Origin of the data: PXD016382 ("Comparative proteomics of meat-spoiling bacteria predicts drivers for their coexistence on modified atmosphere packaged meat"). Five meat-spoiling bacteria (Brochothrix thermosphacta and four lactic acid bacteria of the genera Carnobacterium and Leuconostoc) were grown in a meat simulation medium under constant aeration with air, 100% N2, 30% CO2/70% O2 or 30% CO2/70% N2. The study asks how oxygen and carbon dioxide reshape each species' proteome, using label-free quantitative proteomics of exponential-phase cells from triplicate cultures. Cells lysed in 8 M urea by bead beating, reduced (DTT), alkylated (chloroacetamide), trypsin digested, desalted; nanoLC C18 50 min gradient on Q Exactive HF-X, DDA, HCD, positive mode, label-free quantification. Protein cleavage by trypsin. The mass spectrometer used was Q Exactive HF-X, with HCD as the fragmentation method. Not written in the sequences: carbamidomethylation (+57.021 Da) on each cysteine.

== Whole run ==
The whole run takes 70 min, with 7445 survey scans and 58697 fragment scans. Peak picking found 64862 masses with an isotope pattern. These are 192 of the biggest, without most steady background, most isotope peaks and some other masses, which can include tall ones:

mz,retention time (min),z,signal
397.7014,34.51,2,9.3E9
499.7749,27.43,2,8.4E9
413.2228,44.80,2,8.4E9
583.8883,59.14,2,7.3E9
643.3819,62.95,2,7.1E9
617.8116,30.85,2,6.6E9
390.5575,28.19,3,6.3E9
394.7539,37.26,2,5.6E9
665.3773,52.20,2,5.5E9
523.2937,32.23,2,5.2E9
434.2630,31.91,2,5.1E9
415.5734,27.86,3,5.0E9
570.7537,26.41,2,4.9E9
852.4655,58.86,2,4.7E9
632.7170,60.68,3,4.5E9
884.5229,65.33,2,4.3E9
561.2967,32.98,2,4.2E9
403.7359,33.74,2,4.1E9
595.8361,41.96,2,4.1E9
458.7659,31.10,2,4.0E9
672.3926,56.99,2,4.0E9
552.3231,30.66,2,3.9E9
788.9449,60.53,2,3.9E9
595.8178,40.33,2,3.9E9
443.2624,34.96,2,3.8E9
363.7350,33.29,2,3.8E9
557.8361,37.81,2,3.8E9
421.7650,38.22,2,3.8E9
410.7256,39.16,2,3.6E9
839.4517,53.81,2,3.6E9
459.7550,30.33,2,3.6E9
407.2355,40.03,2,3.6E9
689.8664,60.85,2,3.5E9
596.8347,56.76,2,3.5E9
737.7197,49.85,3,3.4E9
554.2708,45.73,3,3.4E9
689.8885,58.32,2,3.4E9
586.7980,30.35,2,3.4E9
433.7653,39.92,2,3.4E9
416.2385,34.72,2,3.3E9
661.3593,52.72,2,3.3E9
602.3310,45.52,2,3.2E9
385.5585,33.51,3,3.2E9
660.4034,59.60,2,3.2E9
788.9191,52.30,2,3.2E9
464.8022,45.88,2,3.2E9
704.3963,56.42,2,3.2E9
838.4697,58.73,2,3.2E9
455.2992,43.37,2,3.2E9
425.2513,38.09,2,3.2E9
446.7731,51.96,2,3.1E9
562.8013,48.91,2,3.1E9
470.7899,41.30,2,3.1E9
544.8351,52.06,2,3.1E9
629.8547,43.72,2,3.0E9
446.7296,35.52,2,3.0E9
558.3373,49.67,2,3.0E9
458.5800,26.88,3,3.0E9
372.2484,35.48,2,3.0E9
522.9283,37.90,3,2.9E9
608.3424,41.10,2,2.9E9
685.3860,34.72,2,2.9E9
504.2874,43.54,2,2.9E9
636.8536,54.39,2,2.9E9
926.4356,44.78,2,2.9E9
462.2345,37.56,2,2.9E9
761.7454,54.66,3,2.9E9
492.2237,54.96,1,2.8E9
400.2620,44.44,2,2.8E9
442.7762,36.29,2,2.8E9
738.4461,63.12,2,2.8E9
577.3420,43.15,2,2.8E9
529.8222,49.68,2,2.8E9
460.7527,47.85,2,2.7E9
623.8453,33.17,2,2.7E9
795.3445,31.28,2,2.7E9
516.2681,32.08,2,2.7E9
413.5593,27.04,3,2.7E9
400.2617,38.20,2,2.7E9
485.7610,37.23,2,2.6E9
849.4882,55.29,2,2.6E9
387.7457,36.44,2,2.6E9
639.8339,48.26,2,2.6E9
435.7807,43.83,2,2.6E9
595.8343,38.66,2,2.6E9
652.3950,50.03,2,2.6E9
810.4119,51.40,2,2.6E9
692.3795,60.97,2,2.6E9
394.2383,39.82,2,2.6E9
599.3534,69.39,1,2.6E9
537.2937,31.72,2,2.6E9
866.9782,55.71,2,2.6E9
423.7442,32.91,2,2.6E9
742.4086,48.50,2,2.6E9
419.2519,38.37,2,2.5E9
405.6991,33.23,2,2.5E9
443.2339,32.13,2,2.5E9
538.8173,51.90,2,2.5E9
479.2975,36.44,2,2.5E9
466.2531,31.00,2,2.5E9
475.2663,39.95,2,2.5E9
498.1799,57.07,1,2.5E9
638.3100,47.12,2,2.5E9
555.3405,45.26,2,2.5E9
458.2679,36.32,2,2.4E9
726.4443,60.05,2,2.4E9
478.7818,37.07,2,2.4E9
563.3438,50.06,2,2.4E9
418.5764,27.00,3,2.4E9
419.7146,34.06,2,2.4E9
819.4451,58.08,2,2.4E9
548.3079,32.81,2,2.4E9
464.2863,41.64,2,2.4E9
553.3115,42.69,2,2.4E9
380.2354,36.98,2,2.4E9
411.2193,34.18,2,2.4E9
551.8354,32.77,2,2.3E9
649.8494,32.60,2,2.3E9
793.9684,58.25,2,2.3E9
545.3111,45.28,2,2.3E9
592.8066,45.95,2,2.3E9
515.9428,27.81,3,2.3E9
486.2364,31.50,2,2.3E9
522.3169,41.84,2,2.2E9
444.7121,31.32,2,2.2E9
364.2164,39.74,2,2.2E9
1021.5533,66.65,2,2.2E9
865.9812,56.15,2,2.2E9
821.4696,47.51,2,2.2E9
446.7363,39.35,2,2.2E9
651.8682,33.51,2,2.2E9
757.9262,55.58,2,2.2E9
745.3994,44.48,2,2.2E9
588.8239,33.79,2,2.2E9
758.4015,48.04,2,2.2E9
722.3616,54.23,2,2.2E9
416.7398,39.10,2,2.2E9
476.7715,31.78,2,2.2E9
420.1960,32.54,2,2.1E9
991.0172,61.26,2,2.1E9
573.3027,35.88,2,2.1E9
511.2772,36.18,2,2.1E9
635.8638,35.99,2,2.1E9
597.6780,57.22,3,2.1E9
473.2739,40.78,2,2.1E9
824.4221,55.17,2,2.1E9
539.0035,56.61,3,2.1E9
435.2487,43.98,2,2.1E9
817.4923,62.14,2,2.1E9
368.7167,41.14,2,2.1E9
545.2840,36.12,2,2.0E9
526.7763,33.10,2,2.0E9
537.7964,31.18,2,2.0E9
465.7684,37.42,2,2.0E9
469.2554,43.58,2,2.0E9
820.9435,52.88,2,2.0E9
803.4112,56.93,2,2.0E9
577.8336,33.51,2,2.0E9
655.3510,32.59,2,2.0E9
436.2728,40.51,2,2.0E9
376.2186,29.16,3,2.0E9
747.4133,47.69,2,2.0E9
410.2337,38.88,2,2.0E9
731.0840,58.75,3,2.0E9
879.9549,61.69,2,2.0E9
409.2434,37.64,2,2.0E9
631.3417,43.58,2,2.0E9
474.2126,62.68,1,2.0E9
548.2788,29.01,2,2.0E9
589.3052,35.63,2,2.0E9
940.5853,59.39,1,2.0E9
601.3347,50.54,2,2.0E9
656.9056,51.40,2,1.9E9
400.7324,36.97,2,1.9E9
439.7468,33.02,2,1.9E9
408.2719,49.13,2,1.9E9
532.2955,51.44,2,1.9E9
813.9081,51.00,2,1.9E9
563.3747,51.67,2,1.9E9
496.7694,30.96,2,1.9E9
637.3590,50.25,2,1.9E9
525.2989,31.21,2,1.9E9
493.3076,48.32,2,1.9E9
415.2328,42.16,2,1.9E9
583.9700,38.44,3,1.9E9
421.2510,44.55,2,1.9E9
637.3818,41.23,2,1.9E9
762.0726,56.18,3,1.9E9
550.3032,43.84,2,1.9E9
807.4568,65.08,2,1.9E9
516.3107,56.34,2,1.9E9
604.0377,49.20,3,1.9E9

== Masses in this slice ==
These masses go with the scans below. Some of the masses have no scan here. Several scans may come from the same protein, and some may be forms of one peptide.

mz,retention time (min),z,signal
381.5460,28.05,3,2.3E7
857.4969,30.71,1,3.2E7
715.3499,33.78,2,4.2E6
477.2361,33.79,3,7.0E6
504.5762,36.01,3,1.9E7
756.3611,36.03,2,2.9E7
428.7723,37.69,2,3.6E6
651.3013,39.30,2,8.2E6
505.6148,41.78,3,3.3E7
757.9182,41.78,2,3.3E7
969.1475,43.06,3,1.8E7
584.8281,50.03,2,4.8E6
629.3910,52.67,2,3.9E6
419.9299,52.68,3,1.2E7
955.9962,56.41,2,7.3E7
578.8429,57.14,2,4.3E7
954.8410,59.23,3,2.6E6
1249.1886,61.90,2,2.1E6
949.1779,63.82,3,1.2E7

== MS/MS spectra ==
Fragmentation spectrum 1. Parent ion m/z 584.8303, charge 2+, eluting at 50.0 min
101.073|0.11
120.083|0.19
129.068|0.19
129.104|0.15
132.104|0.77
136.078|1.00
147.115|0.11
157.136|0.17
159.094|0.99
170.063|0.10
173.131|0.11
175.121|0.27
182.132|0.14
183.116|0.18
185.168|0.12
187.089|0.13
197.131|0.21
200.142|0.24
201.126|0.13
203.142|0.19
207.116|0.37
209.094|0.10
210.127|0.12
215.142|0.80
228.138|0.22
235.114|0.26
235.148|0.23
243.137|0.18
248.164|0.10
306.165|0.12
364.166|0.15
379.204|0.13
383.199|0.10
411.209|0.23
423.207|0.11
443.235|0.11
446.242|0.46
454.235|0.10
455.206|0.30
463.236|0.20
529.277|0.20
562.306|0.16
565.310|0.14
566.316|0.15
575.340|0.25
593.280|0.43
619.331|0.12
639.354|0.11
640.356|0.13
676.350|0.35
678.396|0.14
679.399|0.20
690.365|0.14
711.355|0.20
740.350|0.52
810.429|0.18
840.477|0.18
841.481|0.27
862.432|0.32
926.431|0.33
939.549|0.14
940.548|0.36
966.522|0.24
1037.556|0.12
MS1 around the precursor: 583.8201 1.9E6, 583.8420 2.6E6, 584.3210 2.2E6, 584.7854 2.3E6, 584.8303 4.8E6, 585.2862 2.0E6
Likeliest peptide: AYLPHEVVGAI
Certainty: 0.90
Assigned peaks:
| m/z | ion |
|---|---|
| 132.104 | y1+ |
| 136.078 | immonium Y |
| 203.142 | y2+ |
| 207.116 | a2+ |
| 228.138 | internal VGA |
| 235.114 | b2+ |
| 364.166 | internal PHE |
| 446.242 | b8-H2O++ |
| 463.236 | internal PHEV |
| 562.306 | internal PHEVV |
| 619.331 | internal PHEVVG |
| 711.355 | b6+ |
| 810.429 | b7+ |
| 966.522 | b9+ |
| 1037.556 | b10+ |

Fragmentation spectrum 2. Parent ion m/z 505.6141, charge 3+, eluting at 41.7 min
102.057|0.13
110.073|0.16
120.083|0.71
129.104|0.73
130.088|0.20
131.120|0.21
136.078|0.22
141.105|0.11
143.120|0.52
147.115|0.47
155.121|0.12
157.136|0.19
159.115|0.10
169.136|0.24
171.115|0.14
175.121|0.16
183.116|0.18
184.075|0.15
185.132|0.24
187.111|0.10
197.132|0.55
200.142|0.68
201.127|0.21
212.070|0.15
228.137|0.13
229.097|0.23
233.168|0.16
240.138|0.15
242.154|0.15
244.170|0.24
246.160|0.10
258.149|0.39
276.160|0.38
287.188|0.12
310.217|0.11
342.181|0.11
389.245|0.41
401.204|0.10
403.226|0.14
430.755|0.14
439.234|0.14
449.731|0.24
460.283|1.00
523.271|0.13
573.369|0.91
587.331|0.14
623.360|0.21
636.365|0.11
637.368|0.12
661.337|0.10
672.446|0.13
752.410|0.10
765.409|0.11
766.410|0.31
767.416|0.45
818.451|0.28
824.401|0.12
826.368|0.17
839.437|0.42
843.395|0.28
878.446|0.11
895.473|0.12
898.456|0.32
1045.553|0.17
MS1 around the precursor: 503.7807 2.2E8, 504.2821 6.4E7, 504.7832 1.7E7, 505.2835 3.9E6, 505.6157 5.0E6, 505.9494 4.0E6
Likeliest peptide: NNLKEEDVLALEK
Certainty: 0.99
Assigned peaks:
| m/z | ion |
|---|---|
| 102.057 | immonium E |
| 129.104 | y1-H2O+ |
| 130.088 | y1-NH3+ |
| 147.115 | y1+ |
| 212.070 | b2-NH3+ |
| 229.097 | b2+ |
| 258.149 | y2-H2O+ |
| 276.160 | y2+ |
| 287.188 | y5++ |
| 342.181 | b3+ |
| 389.245 | y3+ |
| 460.283 | y4+ |
| 573.369 | y5+ |
| 587.331 | y10++ |
| 826.368 | b7-NH3+ |
| 843.395 | b7+ |
| 1045.553 | y9+ |

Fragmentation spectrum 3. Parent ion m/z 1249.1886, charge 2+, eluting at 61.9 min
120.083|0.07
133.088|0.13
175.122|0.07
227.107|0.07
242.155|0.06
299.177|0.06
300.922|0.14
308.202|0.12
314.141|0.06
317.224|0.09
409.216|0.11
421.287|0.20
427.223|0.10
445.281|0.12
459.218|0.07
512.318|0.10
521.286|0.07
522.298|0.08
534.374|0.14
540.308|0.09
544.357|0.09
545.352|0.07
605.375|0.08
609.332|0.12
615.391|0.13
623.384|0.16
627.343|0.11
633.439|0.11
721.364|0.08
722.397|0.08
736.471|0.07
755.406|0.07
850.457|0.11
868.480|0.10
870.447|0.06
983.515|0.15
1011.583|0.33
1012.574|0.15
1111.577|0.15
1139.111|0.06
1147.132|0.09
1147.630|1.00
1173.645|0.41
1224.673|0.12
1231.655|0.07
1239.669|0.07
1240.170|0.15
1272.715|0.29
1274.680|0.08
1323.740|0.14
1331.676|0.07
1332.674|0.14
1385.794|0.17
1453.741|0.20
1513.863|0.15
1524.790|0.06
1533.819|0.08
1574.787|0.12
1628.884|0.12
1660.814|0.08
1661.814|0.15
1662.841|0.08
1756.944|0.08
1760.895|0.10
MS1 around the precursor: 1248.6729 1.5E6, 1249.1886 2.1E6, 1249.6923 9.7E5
Likeliest peptide: TTPPLIIVSGGQGPDELVAEATAMK isolated at M+2
Certainty: 0.60
Competing matches: something else - 0.40
Assigned peaks:
| m/z | ion |
|---|---|
| 521.286 | y5+ |
| 605.375 | b6-H2O+ |
| 623.384 | b6+ |
| 721.364 | y7+ |
| 736.471 | b7+ |
| 1147.132 | y23++ |
| 1147.630 | y23++ M+1 |
| 1239.669 | parent-NH3++ |
| 1240.170 | parent-NH3++ M+1 |
| 1331.676 | y13+ |
| 1332.674 | y13+ M+1 |
| 1660.814 | y17+ |
| 1661.814 | y17+ M+1 |

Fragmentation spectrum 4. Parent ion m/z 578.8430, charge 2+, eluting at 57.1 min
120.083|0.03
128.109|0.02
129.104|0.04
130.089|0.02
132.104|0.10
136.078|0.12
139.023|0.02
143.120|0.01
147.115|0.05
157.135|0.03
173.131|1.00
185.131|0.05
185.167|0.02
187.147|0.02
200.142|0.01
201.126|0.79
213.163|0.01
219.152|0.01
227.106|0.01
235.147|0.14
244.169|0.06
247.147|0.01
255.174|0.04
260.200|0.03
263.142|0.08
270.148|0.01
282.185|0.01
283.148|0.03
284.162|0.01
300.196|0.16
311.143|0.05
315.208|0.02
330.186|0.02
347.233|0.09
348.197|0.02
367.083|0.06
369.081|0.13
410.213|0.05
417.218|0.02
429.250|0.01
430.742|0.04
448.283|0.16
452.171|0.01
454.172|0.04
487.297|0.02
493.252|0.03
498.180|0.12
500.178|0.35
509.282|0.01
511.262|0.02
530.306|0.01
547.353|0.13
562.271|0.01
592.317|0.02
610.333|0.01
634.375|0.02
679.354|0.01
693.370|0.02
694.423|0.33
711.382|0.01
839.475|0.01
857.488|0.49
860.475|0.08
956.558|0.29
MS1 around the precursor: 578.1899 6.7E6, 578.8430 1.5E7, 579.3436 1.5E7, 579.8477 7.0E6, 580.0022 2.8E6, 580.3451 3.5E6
Likeliest peptide: SLVYFVTSLK
Certainty: 0.99
Assigned peaks:
| m/z | ion |
|---|---|
| 120.083 | immonium F |
| 129.104 | y1-H2O+ |
| 130.089 | y1-NH3+ |
| 136.078 | immonium Y |
| 147.115 | y1+ |
| 173.131 | a2+ |
| 185.167 | internal LV-CO |
| 201.126 | b2+ |
| 213.163 | internal LV |
| 219.152 | internal FV-CO |
| 235.147 | internal VY-CO |
| 247.147 | internal FV |
| 260.200 | y2+ |
| 263.142 | internal VY |
| 282.185 | b3-H2O+ |
| 283.148 | internal YF-CO |
| 300.196 | b3+ |
| 311.143 | internal YF |
| 330.186 | internal FVT-H2O |
| 347.233 | y3+ |
| 348.197 | internal FVT |
| 410.213 | internal VYF |
| 429.250 | y7++ |
| 448.283 | y4+ |
| 509.282 | internal VYFV |
| 511.262 | internal YFVT |
| 547.353 | y5+ |
| 592.317 | b5-H2O+ |
| 610.333 | b5+ |
| 694.423 | y6+ |
| 839.475 | y7-H2O+ |
| 857.488 | y7+ |
| 956.558 | y8+ |

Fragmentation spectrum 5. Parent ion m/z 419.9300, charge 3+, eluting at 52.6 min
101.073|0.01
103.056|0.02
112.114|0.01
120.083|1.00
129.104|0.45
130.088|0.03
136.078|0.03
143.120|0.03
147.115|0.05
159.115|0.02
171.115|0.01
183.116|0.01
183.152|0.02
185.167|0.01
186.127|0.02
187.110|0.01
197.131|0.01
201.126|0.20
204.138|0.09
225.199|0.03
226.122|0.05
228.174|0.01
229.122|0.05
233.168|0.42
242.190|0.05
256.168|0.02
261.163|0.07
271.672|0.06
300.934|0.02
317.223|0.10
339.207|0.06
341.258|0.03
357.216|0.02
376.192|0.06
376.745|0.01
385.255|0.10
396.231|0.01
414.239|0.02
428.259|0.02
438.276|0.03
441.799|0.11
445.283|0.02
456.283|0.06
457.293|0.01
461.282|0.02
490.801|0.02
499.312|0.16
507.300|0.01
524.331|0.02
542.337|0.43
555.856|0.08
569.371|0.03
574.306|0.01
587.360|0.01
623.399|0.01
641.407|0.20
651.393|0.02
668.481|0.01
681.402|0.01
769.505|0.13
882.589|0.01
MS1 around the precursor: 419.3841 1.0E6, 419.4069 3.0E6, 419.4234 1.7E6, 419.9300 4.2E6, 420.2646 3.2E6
Likeliest peptide: FLDIKVPQLGK
Certainty: 0.99
Assigned peaks:
| m/z | ion |
|---|---|
| 101.073 | immonium Q |
| 120.083 | immonium F |
| 129.104 | y1-H2O+ |
| 130.088 | y1-NH3+ |
| 143.120 | internal LG-CO |
| 147.115 | y1+ |
| 159.115 | y3++ |
| 171.115 | internal LG |
| 186.127 | y2-H2O+ |
| 187.110 | y2-NH3+ |
| 197.131 | internal VP |
| 201.126 | internal LD-CO |
| 204.138 | y2+ |
| 226.122 | internal PQ |
| 228.174 | internal KV |
| 229.122 | internal LD |
| 233.168 | a2+ |
| 242.190 | internal IK |
| 261.163 | b2+ |
| 271.672 | y5++ |
| 317.223 | y3+ |
| 339.207 | internal PQL |
| 341.258 | internal IKV |
| 357.216 | internal DIK |
| 376.192 | b3+ |
| 376.745 | y7-NH3++ |
| 385.255 | y7++ |
| 396.231 | internal PQLG |
| 428.259 | y4-NH3+ |
| 438.276 | internal VPQL |
| 441.799 | y8++ |
| 445.283 | y4+ |
| 490.801 | y9-NH3++ |
| 499.312 | y9++ |
| 542.337 | y5+ |
| 555.856 | y10++ |
| 641.407 | y6+ |
| 769.505 | y7+ |
| 882.589 | y8+ |

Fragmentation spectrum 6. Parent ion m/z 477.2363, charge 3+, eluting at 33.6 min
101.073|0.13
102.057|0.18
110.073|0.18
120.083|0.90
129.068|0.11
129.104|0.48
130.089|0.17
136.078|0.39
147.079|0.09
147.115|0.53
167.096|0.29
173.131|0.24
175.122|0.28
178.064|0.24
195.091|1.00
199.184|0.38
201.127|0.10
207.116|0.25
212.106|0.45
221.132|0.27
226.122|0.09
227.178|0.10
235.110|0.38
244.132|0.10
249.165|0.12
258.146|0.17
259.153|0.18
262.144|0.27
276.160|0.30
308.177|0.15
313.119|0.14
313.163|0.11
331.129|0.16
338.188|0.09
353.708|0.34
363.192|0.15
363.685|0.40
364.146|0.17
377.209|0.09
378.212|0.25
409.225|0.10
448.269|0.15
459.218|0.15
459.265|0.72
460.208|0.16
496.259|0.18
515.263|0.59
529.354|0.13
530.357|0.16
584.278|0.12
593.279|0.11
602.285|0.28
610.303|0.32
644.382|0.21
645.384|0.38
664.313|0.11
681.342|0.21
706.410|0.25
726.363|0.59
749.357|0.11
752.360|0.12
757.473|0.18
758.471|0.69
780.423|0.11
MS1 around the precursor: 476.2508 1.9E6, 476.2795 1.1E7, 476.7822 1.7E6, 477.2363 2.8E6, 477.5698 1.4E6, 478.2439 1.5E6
Likeliest peptide: KDDATAFANSAYR
Certainty: 0.99
Assigned peaks:
| m/z | ion |
|---|---|
| 120.083 | immonium F |
| 136.078 | immonium Y |
| 175.122 | y1+ |
| 226.122 | b2-H2O+ |
| 244.132 | b2+ |
| 338.188 | y2+ |
| 409.225 | y3+ |
| 496.259 | y4+ |
| 584.278 | b6-H2O+ |
| 593.279 | y5-NH3+ |
| 602.285 | b6+ |
| 610.303 | y5+ |
| 664.313 | y6-NH3+ |
| 681.342 | y6+ |
| 749.357 | b7+ |
Likely interfering peptide: GHLDIIQR, 2+, precursor 476.28. Ions: b2+ 195.091, b3+ 308.177, y4+ 529.354, y5+ 644.382, y6+ 757.473

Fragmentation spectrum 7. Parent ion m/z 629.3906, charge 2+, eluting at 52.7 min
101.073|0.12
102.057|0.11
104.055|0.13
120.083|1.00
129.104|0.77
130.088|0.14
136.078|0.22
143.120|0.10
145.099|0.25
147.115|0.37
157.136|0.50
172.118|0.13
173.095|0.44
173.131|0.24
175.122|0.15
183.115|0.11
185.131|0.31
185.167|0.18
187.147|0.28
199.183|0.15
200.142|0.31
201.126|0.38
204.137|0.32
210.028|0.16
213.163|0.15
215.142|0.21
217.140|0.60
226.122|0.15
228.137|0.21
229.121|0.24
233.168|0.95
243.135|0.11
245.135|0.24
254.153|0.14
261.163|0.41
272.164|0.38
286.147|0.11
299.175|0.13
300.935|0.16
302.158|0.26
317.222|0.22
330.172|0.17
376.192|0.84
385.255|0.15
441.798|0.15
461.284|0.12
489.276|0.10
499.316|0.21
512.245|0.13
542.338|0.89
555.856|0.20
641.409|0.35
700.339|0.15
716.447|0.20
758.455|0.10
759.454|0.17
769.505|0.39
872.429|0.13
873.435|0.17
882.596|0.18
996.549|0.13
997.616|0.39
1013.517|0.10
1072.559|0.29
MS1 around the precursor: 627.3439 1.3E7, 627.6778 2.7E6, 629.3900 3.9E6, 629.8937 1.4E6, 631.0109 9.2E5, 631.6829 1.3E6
Same neutral mass as scan 5, at another charge and at about the same time. Shared peaks include scan 5's y5+, y6+, y7+, y7++, y8+, y8++, y9++ and y10++.
Likeliest peptide: FLDIKVPQLGK
Certainty: 0.99
Assigned peaks:
| m/z | ion |
|---|---|
| 101.073 | immonium Q |
| 120.083 | immonium F |
| 129.104 | y1-H2O+ |
| 130.088 | y1-NH3+ |
| 147.115 | y1+ |
| 201.126 | internal LD-CO |
| 204.137 | y2+ |
| 226.122 | internal PQ |
| 229.121 | internal LD |
| 233.168 | a2+ |
| 261.163 | b2+ |
| 299.175 | internal QLG |
| 317.222 | y3+ |
| 376.192 | b3+ |
| 385.255 | y7++ |
| 441.798 | y8++ |
| 461.284 | a4+ |
| 489.276 | b4+ |
| 499.316 | y9++ |
| 542.338 | y5+ |
| 555.856 | y10++ |
| 641.409 | y6+ |
| 716.447 | b6+ |
| 769.505 | y7+ |
| 882.596 | y8+ |
| 997.616 | y9+ |

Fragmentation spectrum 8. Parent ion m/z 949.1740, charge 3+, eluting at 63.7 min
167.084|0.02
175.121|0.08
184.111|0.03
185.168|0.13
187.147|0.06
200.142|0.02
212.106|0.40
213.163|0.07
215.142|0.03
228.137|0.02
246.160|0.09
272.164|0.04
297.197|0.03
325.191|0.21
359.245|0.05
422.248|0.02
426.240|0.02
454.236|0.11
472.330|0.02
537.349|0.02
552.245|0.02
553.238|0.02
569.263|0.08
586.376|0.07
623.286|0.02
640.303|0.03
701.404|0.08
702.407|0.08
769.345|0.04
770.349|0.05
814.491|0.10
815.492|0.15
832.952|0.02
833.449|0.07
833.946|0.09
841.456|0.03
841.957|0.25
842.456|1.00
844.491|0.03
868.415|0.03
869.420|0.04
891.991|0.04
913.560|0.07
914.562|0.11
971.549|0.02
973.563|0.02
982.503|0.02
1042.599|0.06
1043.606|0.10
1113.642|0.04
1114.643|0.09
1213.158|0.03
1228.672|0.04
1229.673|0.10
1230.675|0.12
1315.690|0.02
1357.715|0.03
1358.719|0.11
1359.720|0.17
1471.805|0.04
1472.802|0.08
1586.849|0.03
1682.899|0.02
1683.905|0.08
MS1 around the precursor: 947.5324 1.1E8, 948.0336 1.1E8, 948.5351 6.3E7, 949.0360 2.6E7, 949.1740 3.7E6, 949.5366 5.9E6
Likeliest peptide: TKIPDVTTYILNADEEAQPVMEVLR
Certainty: 0.50
Competing matches: EADIIINAGEKGAVTIATNM(ox)AGRGTDIK - 0.10; something else - 0.40
Different peptides fit this precursor.
Assigned peaks, assuming the first:
| m/z | ion |
|---|---|
| 175.121 | y1+ |
| 422.248 | y7++ |
| 971.549 | y8+ |
| 1228.672 | b11-NH3+ |

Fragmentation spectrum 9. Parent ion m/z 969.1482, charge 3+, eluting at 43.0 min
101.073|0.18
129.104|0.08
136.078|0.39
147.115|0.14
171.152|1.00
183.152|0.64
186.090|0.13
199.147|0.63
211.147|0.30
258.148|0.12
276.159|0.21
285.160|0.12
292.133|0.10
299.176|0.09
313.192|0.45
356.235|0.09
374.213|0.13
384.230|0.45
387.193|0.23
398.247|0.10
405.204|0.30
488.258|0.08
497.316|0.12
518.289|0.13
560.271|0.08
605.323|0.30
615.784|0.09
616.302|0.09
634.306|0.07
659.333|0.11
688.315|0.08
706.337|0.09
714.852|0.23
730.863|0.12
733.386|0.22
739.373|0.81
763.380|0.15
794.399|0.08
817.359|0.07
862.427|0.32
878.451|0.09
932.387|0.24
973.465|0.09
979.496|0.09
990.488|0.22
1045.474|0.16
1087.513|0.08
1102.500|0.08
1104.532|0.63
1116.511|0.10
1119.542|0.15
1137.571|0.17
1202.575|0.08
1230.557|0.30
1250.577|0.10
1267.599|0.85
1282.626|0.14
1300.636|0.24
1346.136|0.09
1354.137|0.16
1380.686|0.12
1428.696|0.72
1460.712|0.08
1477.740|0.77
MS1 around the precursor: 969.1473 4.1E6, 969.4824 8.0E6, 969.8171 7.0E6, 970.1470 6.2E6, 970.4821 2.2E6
Likeliest peptide: VVNAIDEHTGTYQPIYNQEQSIEEK
Certainty: 0.99
Assigned peaks:
| m/z | ion |
|---|---|
| 101.073 | immonium Q |
| 129.104 | y1-H2O+ |
| 136.078 | immonium Y |
| 147.115 | y1+ |
| 171.152 | a2+ |
| 183.152 | internal PI-CO |
| 186.090 | internal NA |
| 199.147 | b2+ |
| 211.147 | internal PI |
| 258.148 | y2-H2O+ |
| 276.159 | y2+ |
| 285.160 | internal VNA |
| 292.133 | internal YQ |
| 299.176 | internal NAI |
| 313.192 | b3+ |
| 356.235 | a4+ |
| 374.213 | internal PIY |
| 384.230 | b4+ |
| 387.193 | y3-H2O+ |
| 398.247 | internal VNAI |
| 405.204 | y3+ |
| 488.258 | internal PIYN |
| 497.316 | b5+ |
| 518.289 | y4+ |
| 605.323 | y5+ |
| 634.306 | y10++ |
| 706.337 | b13-NH3++ |
| 714.852 | b13++ |
| 730.863 | y12-NH3++ |
| 733.386 | y6+ |
| 739.373 | y12++ |
| 763.380 | b14++ |
| 794.399 | y13-H2O++ |
| 862.427 | y7+ |
| 878.451 | b8+ |
| 973.465 | y8-NH3+ |
| 979.496 | b9+ |
| 990.488 | y8+ |
| 1087.513 | y9-NH3+ |
| 1104.532 | y9+ |
| 1137.571 | b11+ |
| 1250.577 | y10-NH3+ |
| 1267.599 | y10+ |
| 1282.626 | b12-H2O+ |
| 1300.636 | b12+ |
| 1354.137 | y23++ |
| 1380.686 | y11+ |
| 1428.696 | b13+ |
| 1460.712 | y12-NH3+ |
| 1477.740 | y12+ |

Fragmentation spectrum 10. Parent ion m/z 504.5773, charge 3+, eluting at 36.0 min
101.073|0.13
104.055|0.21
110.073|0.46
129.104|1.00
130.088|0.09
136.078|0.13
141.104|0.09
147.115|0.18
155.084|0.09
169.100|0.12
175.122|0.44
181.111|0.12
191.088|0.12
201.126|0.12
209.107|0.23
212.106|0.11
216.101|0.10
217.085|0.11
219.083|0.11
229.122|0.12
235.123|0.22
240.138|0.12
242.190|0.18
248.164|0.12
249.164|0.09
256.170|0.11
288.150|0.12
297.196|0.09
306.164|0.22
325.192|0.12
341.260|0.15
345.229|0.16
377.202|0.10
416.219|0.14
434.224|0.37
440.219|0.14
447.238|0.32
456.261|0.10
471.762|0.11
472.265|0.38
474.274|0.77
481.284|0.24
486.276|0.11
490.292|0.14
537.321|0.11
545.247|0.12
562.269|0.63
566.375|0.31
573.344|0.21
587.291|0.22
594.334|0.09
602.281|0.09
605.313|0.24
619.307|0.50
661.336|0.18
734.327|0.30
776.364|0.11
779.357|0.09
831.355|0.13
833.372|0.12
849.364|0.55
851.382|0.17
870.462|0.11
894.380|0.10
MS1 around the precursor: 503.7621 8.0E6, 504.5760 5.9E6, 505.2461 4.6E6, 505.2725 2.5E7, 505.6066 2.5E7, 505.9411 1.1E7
Likeliest peptide: HPAALDMDVDNTGR
Certainty: 0.99
Assigned peaks:
| m/z | ion |
|---|---|
| 104.055 | immonium M |
| 110.073 | immonium H |
| 175.122 | y1+ |
| 235.123 | b2+ |
| 240.138 | internal PAA |
| 256.170 | internal AAL |
| 288.150 | b3-H2O+ |
| 306.164 | b3+ |
| 377.202 | b4+ |
| 447.238 | y4+ |
| 562.269 | y5+ |
| 605.313 | b6+ |
| 661.336 | y6+ |
| 776.364 | y7+ |
| 833.372 | b8-H2O+ |
| 851.382 | b8+ |

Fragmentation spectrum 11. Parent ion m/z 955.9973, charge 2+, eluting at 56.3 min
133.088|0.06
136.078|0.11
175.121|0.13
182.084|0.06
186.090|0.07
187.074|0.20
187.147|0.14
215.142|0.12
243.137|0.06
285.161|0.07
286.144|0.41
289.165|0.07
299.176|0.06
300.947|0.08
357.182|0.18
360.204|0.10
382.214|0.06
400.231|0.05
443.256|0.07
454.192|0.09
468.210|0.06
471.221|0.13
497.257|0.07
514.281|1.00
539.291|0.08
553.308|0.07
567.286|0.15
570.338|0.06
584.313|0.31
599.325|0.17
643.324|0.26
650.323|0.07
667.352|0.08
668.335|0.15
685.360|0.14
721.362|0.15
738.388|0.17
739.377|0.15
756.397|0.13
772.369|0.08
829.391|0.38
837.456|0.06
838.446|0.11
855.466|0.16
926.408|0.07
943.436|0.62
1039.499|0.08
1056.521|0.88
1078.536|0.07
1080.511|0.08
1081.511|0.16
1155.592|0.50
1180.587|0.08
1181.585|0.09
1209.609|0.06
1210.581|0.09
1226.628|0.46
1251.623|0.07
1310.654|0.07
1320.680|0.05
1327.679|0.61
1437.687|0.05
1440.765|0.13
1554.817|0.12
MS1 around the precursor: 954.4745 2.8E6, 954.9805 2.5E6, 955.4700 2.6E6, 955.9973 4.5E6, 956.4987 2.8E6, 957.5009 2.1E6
Likeliest peptide: DAVANLTAVLNGEEPQNR
Certainty: 0.99
Assigned peaks:
| m/z | ion |
|---|---|
| 175.121 | y1+ |
| 186.090 | internal AN |
| 187.074 | b2+ |
| 187.147 | internal LT-CO |
| 215.142 | internal LT |
| 285.161 | internal VAN |
| 286.144 | b3+ |
| 289.165 | y2+ |
| 299.176 | internal ANL |
| 357.182 | b4+ |
| 497.257 | y4-NH3+ |
| 514.281 | y4+ |
| 567.286 | b6-NH3+ |
| 584.313 | b6+ |
| 643.324 | y5+ |
| 667.352 | b7-H2O+ |
| 668.335 | b7-NH3+ |
| 685.360 | b7+ |
| 738.388 | b8-H2O+ |
| 739.377 | b8-NH3+ |
| 756.397 | b8+ |
| 772.369 | y6+ |
| 829.391 | y7+ |
| 837.456 | b9-H2O+ |
| 838.446 | b9-NH3+ |
| 855.466 | b9+ |
| 926.408 | y8-NH3+ |
| 943.436 | y8+ |
| 1039.499 | y9-NH3+ |
| 1056.521 | y9+ |
| 1155.592 | y10+ |
| 1209.609 | y11-NH3+ |
| 1226.628 | y11+ |
| 1310.654 | y12-NH3+ |
| 1327.679 | y12+ |
| 1440.765 | y13+ |
| 1554.817 | y14+ |

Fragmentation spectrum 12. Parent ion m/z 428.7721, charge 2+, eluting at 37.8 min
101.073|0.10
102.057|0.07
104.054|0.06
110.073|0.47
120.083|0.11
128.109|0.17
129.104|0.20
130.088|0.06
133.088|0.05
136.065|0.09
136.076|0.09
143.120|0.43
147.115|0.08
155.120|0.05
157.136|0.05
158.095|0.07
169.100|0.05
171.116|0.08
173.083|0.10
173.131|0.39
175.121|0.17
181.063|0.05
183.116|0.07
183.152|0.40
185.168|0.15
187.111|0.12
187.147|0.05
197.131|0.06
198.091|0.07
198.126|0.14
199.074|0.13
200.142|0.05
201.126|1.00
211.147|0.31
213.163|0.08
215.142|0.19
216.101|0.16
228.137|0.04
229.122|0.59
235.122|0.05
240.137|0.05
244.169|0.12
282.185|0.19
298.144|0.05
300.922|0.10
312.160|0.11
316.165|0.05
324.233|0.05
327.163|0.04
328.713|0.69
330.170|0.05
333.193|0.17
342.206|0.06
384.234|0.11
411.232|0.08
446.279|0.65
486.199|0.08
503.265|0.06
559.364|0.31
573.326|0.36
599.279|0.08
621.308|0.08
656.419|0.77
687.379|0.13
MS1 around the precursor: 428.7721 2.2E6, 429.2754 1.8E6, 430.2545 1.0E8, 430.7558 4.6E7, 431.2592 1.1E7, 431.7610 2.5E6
Likeliest peptide: VTPLLASR
Certainty: 0.99
Assigned peaks:
| m/z | ion |
|---|---|
| 158.095 | y1-NH3+ |
| 173.131 | a2+ |
| 175.121 | y1+ |
| 183.116 | b2-H2O+ |
| 201.126 | b2+ |
| 316.165 | y3-NH3+ |
| 324.233 | internal PLL |
| 328.713 | y6++ |
| 333.193 | y3+ |
| 446.279 | y4+ |
| 559.364 | y5+ |
| 656.419 | y6+ |

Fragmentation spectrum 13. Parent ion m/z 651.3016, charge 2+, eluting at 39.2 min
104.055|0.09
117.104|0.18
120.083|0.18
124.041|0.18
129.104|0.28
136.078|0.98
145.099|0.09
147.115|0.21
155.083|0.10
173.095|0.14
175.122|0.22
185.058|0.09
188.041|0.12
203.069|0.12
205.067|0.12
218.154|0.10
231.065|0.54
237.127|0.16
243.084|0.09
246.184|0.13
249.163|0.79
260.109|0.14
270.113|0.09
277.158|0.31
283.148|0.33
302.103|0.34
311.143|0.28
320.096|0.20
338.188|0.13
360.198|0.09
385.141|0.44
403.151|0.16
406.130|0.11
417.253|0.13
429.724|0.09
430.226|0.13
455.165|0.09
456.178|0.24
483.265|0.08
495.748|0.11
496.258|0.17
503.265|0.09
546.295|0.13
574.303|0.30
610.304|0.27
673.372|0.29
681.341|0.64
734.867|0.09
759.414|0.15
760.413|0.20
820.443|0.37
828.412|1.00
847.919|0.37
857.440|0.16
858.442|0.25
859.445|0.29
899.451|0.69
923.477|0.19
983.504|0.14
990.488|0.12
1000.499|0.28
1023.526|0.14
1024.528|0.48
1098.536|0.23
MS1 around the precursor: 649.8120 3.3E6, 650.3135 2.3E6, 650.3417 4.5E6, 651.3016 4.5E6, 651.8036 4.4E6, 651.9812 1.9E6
Relative to scan 6, this peptide measures about 128.10 Da lighter. Recurring here: scan 6's y1+, y2+, y4+, y5+ and y6+.
Likeliest peptide: DDATAFANSAYR
Certainty: 0.99
Assigned peaks:
| m/z | ion |
|---|---|
| 120.083 | immonium F |
| 136.078 | immonium Y |
| 145.099 | internal AT-CO |
| 155.083 | internal AT-H2O |
| 173.095 | internal AT |
| 175.122 | y1+ |
| 203.069 | a2+ |
| 231.065 | b2+ |
| 302.103 | b3+ |
| 338.188 | y2+ |
| 385.141 | b4-H2O+ |
| 403.151 | b4+ |
| 456.178 | b5-H2O+ |
| 496.258 | y4+ |
| 610.304 | y5+ |
| 681.341 | y6+ |
| 828.412 | y7+ |
| 899.451 | y8+ |
| 1000.499 | y9+ |
Likely interfering peptide: GM(ox)DYFVAEQAR, 2+, precursor 651.80. Ions: b2+ 205.067, b3+ 320.096, y4+ 503.265, y5+ 574.303, y6+ 673.372, y7+ 820.443, y8+ 983.504, y9+ 1098.536

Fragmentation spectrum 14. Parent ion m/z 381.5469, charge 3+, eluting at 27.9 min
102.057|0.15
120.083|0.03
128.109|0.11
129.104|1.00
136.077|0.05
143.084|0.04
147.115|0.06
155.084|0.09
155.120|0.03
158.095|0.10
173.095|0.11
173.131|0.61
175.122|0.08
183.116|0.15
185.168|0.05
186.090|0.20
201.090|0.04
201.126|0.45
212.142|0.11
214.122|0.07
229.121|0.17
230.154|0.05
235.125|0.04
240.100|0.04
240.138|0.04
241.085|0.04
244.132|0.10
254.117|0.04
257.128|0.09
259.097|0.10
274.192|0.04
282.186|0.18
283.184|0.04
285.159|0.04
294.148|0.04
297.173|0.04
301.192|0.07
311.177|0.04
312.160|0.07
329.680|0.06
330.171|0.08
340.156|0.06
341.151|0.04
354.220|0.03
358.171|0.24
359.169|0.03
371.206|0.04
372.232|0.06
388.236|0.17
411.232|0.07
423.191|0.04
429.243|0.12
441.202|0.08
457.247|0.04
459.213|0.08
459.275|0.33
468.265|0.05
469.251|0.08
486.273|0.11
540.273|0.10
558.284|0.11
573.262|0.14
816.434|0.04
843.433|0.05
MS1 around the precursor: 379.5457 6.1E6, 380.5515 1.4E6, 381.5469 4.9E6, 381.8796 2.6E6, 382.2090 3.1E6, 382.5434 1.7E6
Likeliest peptide: TVVEVHETTK
Certainty: 0.45
Competing matches: something else - 0.55
Assigned peaks:
| m/z | ion |
|---|---|
| 147.115 | y1+ |
| 173.131 | a2+ |
| 183.116 | b2-H2O+ |
| 201.126 | b2+ |
| 230.154 | y2-H2O+ |
| 282.186 | b3-H2O+ |
| 411.232 | b4-H2O+ |
| 429.243 | b4+ |
| 843.433 | y7+ |

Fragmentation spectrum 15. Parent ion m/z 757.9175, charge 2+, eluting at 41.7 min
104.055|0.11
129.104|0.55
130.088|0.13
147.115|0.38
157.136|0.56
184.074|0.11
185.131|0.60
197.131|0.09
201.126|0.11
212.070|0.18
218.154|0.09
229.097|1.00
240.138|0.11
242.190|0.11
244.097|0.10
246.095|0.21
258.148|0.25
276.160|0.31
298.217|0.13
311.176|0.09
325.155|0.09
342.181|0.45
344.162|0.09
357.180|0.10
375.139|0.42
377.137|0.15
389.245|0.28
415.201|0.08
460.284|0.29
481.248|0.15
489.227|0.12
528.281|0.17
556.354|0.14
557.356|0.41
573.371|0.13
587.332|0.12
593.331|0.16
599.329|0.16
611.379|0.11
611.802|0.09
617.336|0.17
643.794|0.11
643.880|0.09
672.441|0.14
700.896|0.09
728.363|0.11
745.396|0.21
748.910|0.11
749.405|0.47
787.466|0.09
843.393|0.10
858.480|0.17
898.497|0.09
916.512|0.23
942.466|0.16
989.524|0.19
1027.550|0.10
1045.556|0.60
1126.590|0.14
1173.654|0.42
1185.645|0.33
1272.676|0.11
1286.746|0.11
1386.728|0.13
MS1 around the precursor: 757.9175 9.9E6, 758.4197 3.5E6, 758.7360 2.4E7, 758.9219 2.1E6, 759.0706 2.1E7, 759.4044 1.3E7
The same neutral mass as scan 2, at another charge and at about the same time. Recurring here: scan 2's b7+, y1+, y2+, y3+, y4+, y5+, y9+ and y10++.
Likeliest peptide: NNLKEEDVLALEK
Certainty: 0.99
Assigned peaks:
| m/z | ion |
|---|---|
| 129.104 | y1-H2O+ |
| 130.088 | y1-NH3+ |
| 147.115 | y1+ |
| 157.136 | internal LA-CO |
| 185.131 | internal LA |
| 212.070 | b2-NH3+ |
| 229.097 | b2+ |
| 242.190 | internal LK |
| 258.148 | y2-H2O+ |
| 276.160 | y2+ |
| 298.217 | internal LAL |
| 325.155 | b3-NH3+ |
| 342.181 | b3+ |
| 389.245 | y3+ |
| 460.284 | y4+ |
| 528.281 | b9++ |
| 573.371 | y5+ |
| 587.332 | y10++ |
| 599.329 | b5+ |
| 672.441 | y6+ |
| 700.896 | y12++ |
| 728.363 | b6+ |
| 748.910 | parent-H2O++ |
| 749.405 | parent-NH3++ |
| 787.466 | y7+ |
| 843.393 | b7+ |
| 898.497 | y8-H2O+ |
| 916.512 | y8+ |
| 942.466 | b8+ |
| 1027.550 | y9-H2O+ |
| 1045.556 | y9+ |
| 1126.590 | b10+ |
| 1173.654 | y10+ |
| 1286.746 | y11+ |

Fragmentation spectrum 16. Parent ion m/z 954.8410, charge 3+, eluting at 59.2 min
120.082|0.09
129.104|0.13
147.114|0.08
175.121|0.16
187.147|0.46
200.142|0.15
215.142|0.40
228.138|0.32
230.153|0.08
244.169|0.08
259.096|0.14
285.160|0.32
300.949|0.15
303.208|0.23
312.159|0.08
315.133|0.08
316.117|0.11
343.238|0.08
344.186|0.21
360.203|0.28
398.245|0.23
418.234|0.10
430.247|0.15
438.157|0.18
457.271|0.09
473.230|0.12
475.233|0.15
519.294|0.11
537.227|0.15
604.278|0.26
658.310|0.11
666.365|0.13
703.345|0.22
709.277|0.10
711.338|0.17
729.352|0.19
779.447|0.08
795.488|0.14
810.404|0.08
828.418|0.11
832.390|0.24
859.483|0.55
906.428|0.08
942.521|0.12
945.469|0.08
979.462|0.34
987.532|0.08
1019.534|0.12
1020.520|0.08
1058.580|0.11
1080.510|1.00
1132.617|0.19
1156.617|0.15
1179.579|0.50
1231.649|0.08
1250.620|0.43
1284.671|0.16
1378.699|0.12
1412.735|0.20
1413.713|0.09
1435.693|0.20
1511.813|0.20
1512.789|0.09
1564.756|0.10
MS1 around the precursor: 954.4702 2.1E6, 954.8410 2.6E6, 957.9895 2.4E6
Likeliest peptide: TKIPDVTTYILNADEEAQPVM(ox)EVLR isolated at M+1
Certainty: 0.85
Competing matches: something else - 0.15
Assigned peaks:
| m/z | ion |
|---|---|
| 175.121 | y1+ |
| 230.153 | b2+ |
| 343.238 | b3+ |
| 398.245 | y7-CH4SO++ |
| 430.247 | y7++ |
| 859.483 | y7+ |
| 987.532 | y8+ |
| 1058.580 | y9+ |

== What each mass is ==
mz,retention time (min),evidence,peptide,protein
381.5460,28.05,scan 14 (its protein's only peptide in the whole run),TVVEVHETTK (only a guess),"esaA, if the peptide is right (rests on one peptide)"
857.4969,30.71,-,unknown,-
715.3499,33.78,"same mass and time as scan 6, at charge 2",KDDATAFANSAYR,UPF0346 protein BTBSAS_140029 (A0A1D2KRY6)
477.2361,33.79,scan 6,KDDATAFANSAYR,UPF0346 protein BTBSAS_140029 (A0A1D2KRY6)
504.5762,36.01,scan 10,HPAALDMDVDNTGR,fhs
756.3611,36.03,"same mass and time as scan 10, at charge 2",HPAALDMDVDNTGR,fhs
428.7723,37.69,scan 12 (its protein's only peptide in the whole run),VTPLLASR,DUF218 domain-containing protein (A0A1D2LUT9) (rests on one peptide)
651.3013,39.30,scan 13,DDATAFANSAYR,UPF0346 protein BTBSAS_140029 (A0A1D2KRY6)
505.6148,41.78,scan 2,NNLKEEDVLALEK,fhs
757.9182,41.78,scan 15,NNLKEEDVLALEK,fhs
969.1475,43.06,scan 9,VVNAIDEHTGTYQPIYNQEQSIEEK,fhs
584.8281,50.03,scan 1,AYLPHEVVGAI,Aldo/keto reductase (A0A1D2KZR4)
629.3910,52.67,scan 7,FLDIKVPQLGK,fhs
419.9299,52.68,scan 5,FLDIKVPQLGK,fhs
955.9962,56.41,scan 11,DAVANLTAVLNGEEPQNR,Bifunctional glyoxylate/hydroxypyruvate reductase B (A0A1D2LQ16)
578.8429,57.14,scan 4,SLVYFVTSLK,Magnesium transporter (A0A1D2K7D8)
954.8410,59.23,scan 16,TKIPDVTTYILNADEEAQPVM(ox)EVLR isolated at M+1,YdhG-like domain-containing protein (A0A1D2KM97)
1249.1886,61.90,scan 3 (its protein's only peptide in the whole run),TTPPLIIVSGGQGPDELVAEATAMK isolated at M+2 (uncertain),"DUF218 domain-containing protein (A0A1D2LUT9), if the peptide is right (rests on one peptide)"
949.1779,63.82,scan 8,TKIPDVTTYILNADEEAQPVMEVLR (only a guess),"YdhG-like domain-containing protein (A0A1D2KM97), if the peptide is right"

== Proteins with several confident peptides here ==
- Scans 2, 5, 7, 9, 10 and 15: 4 peptides of Formate--tetrahydrofolate ligase (fhs, A0A1D2KV15). These scans cover residues 312-322, 345-357, 425-449 and 540-553 of its 558 residues.
- Scans 6 and 13: 2 peptides of UPF0346 protein BTBSAS_140029 (BTBSAS_140029, A0A1D2KRY6). These scans cover residues 18-30 of its 77 residues.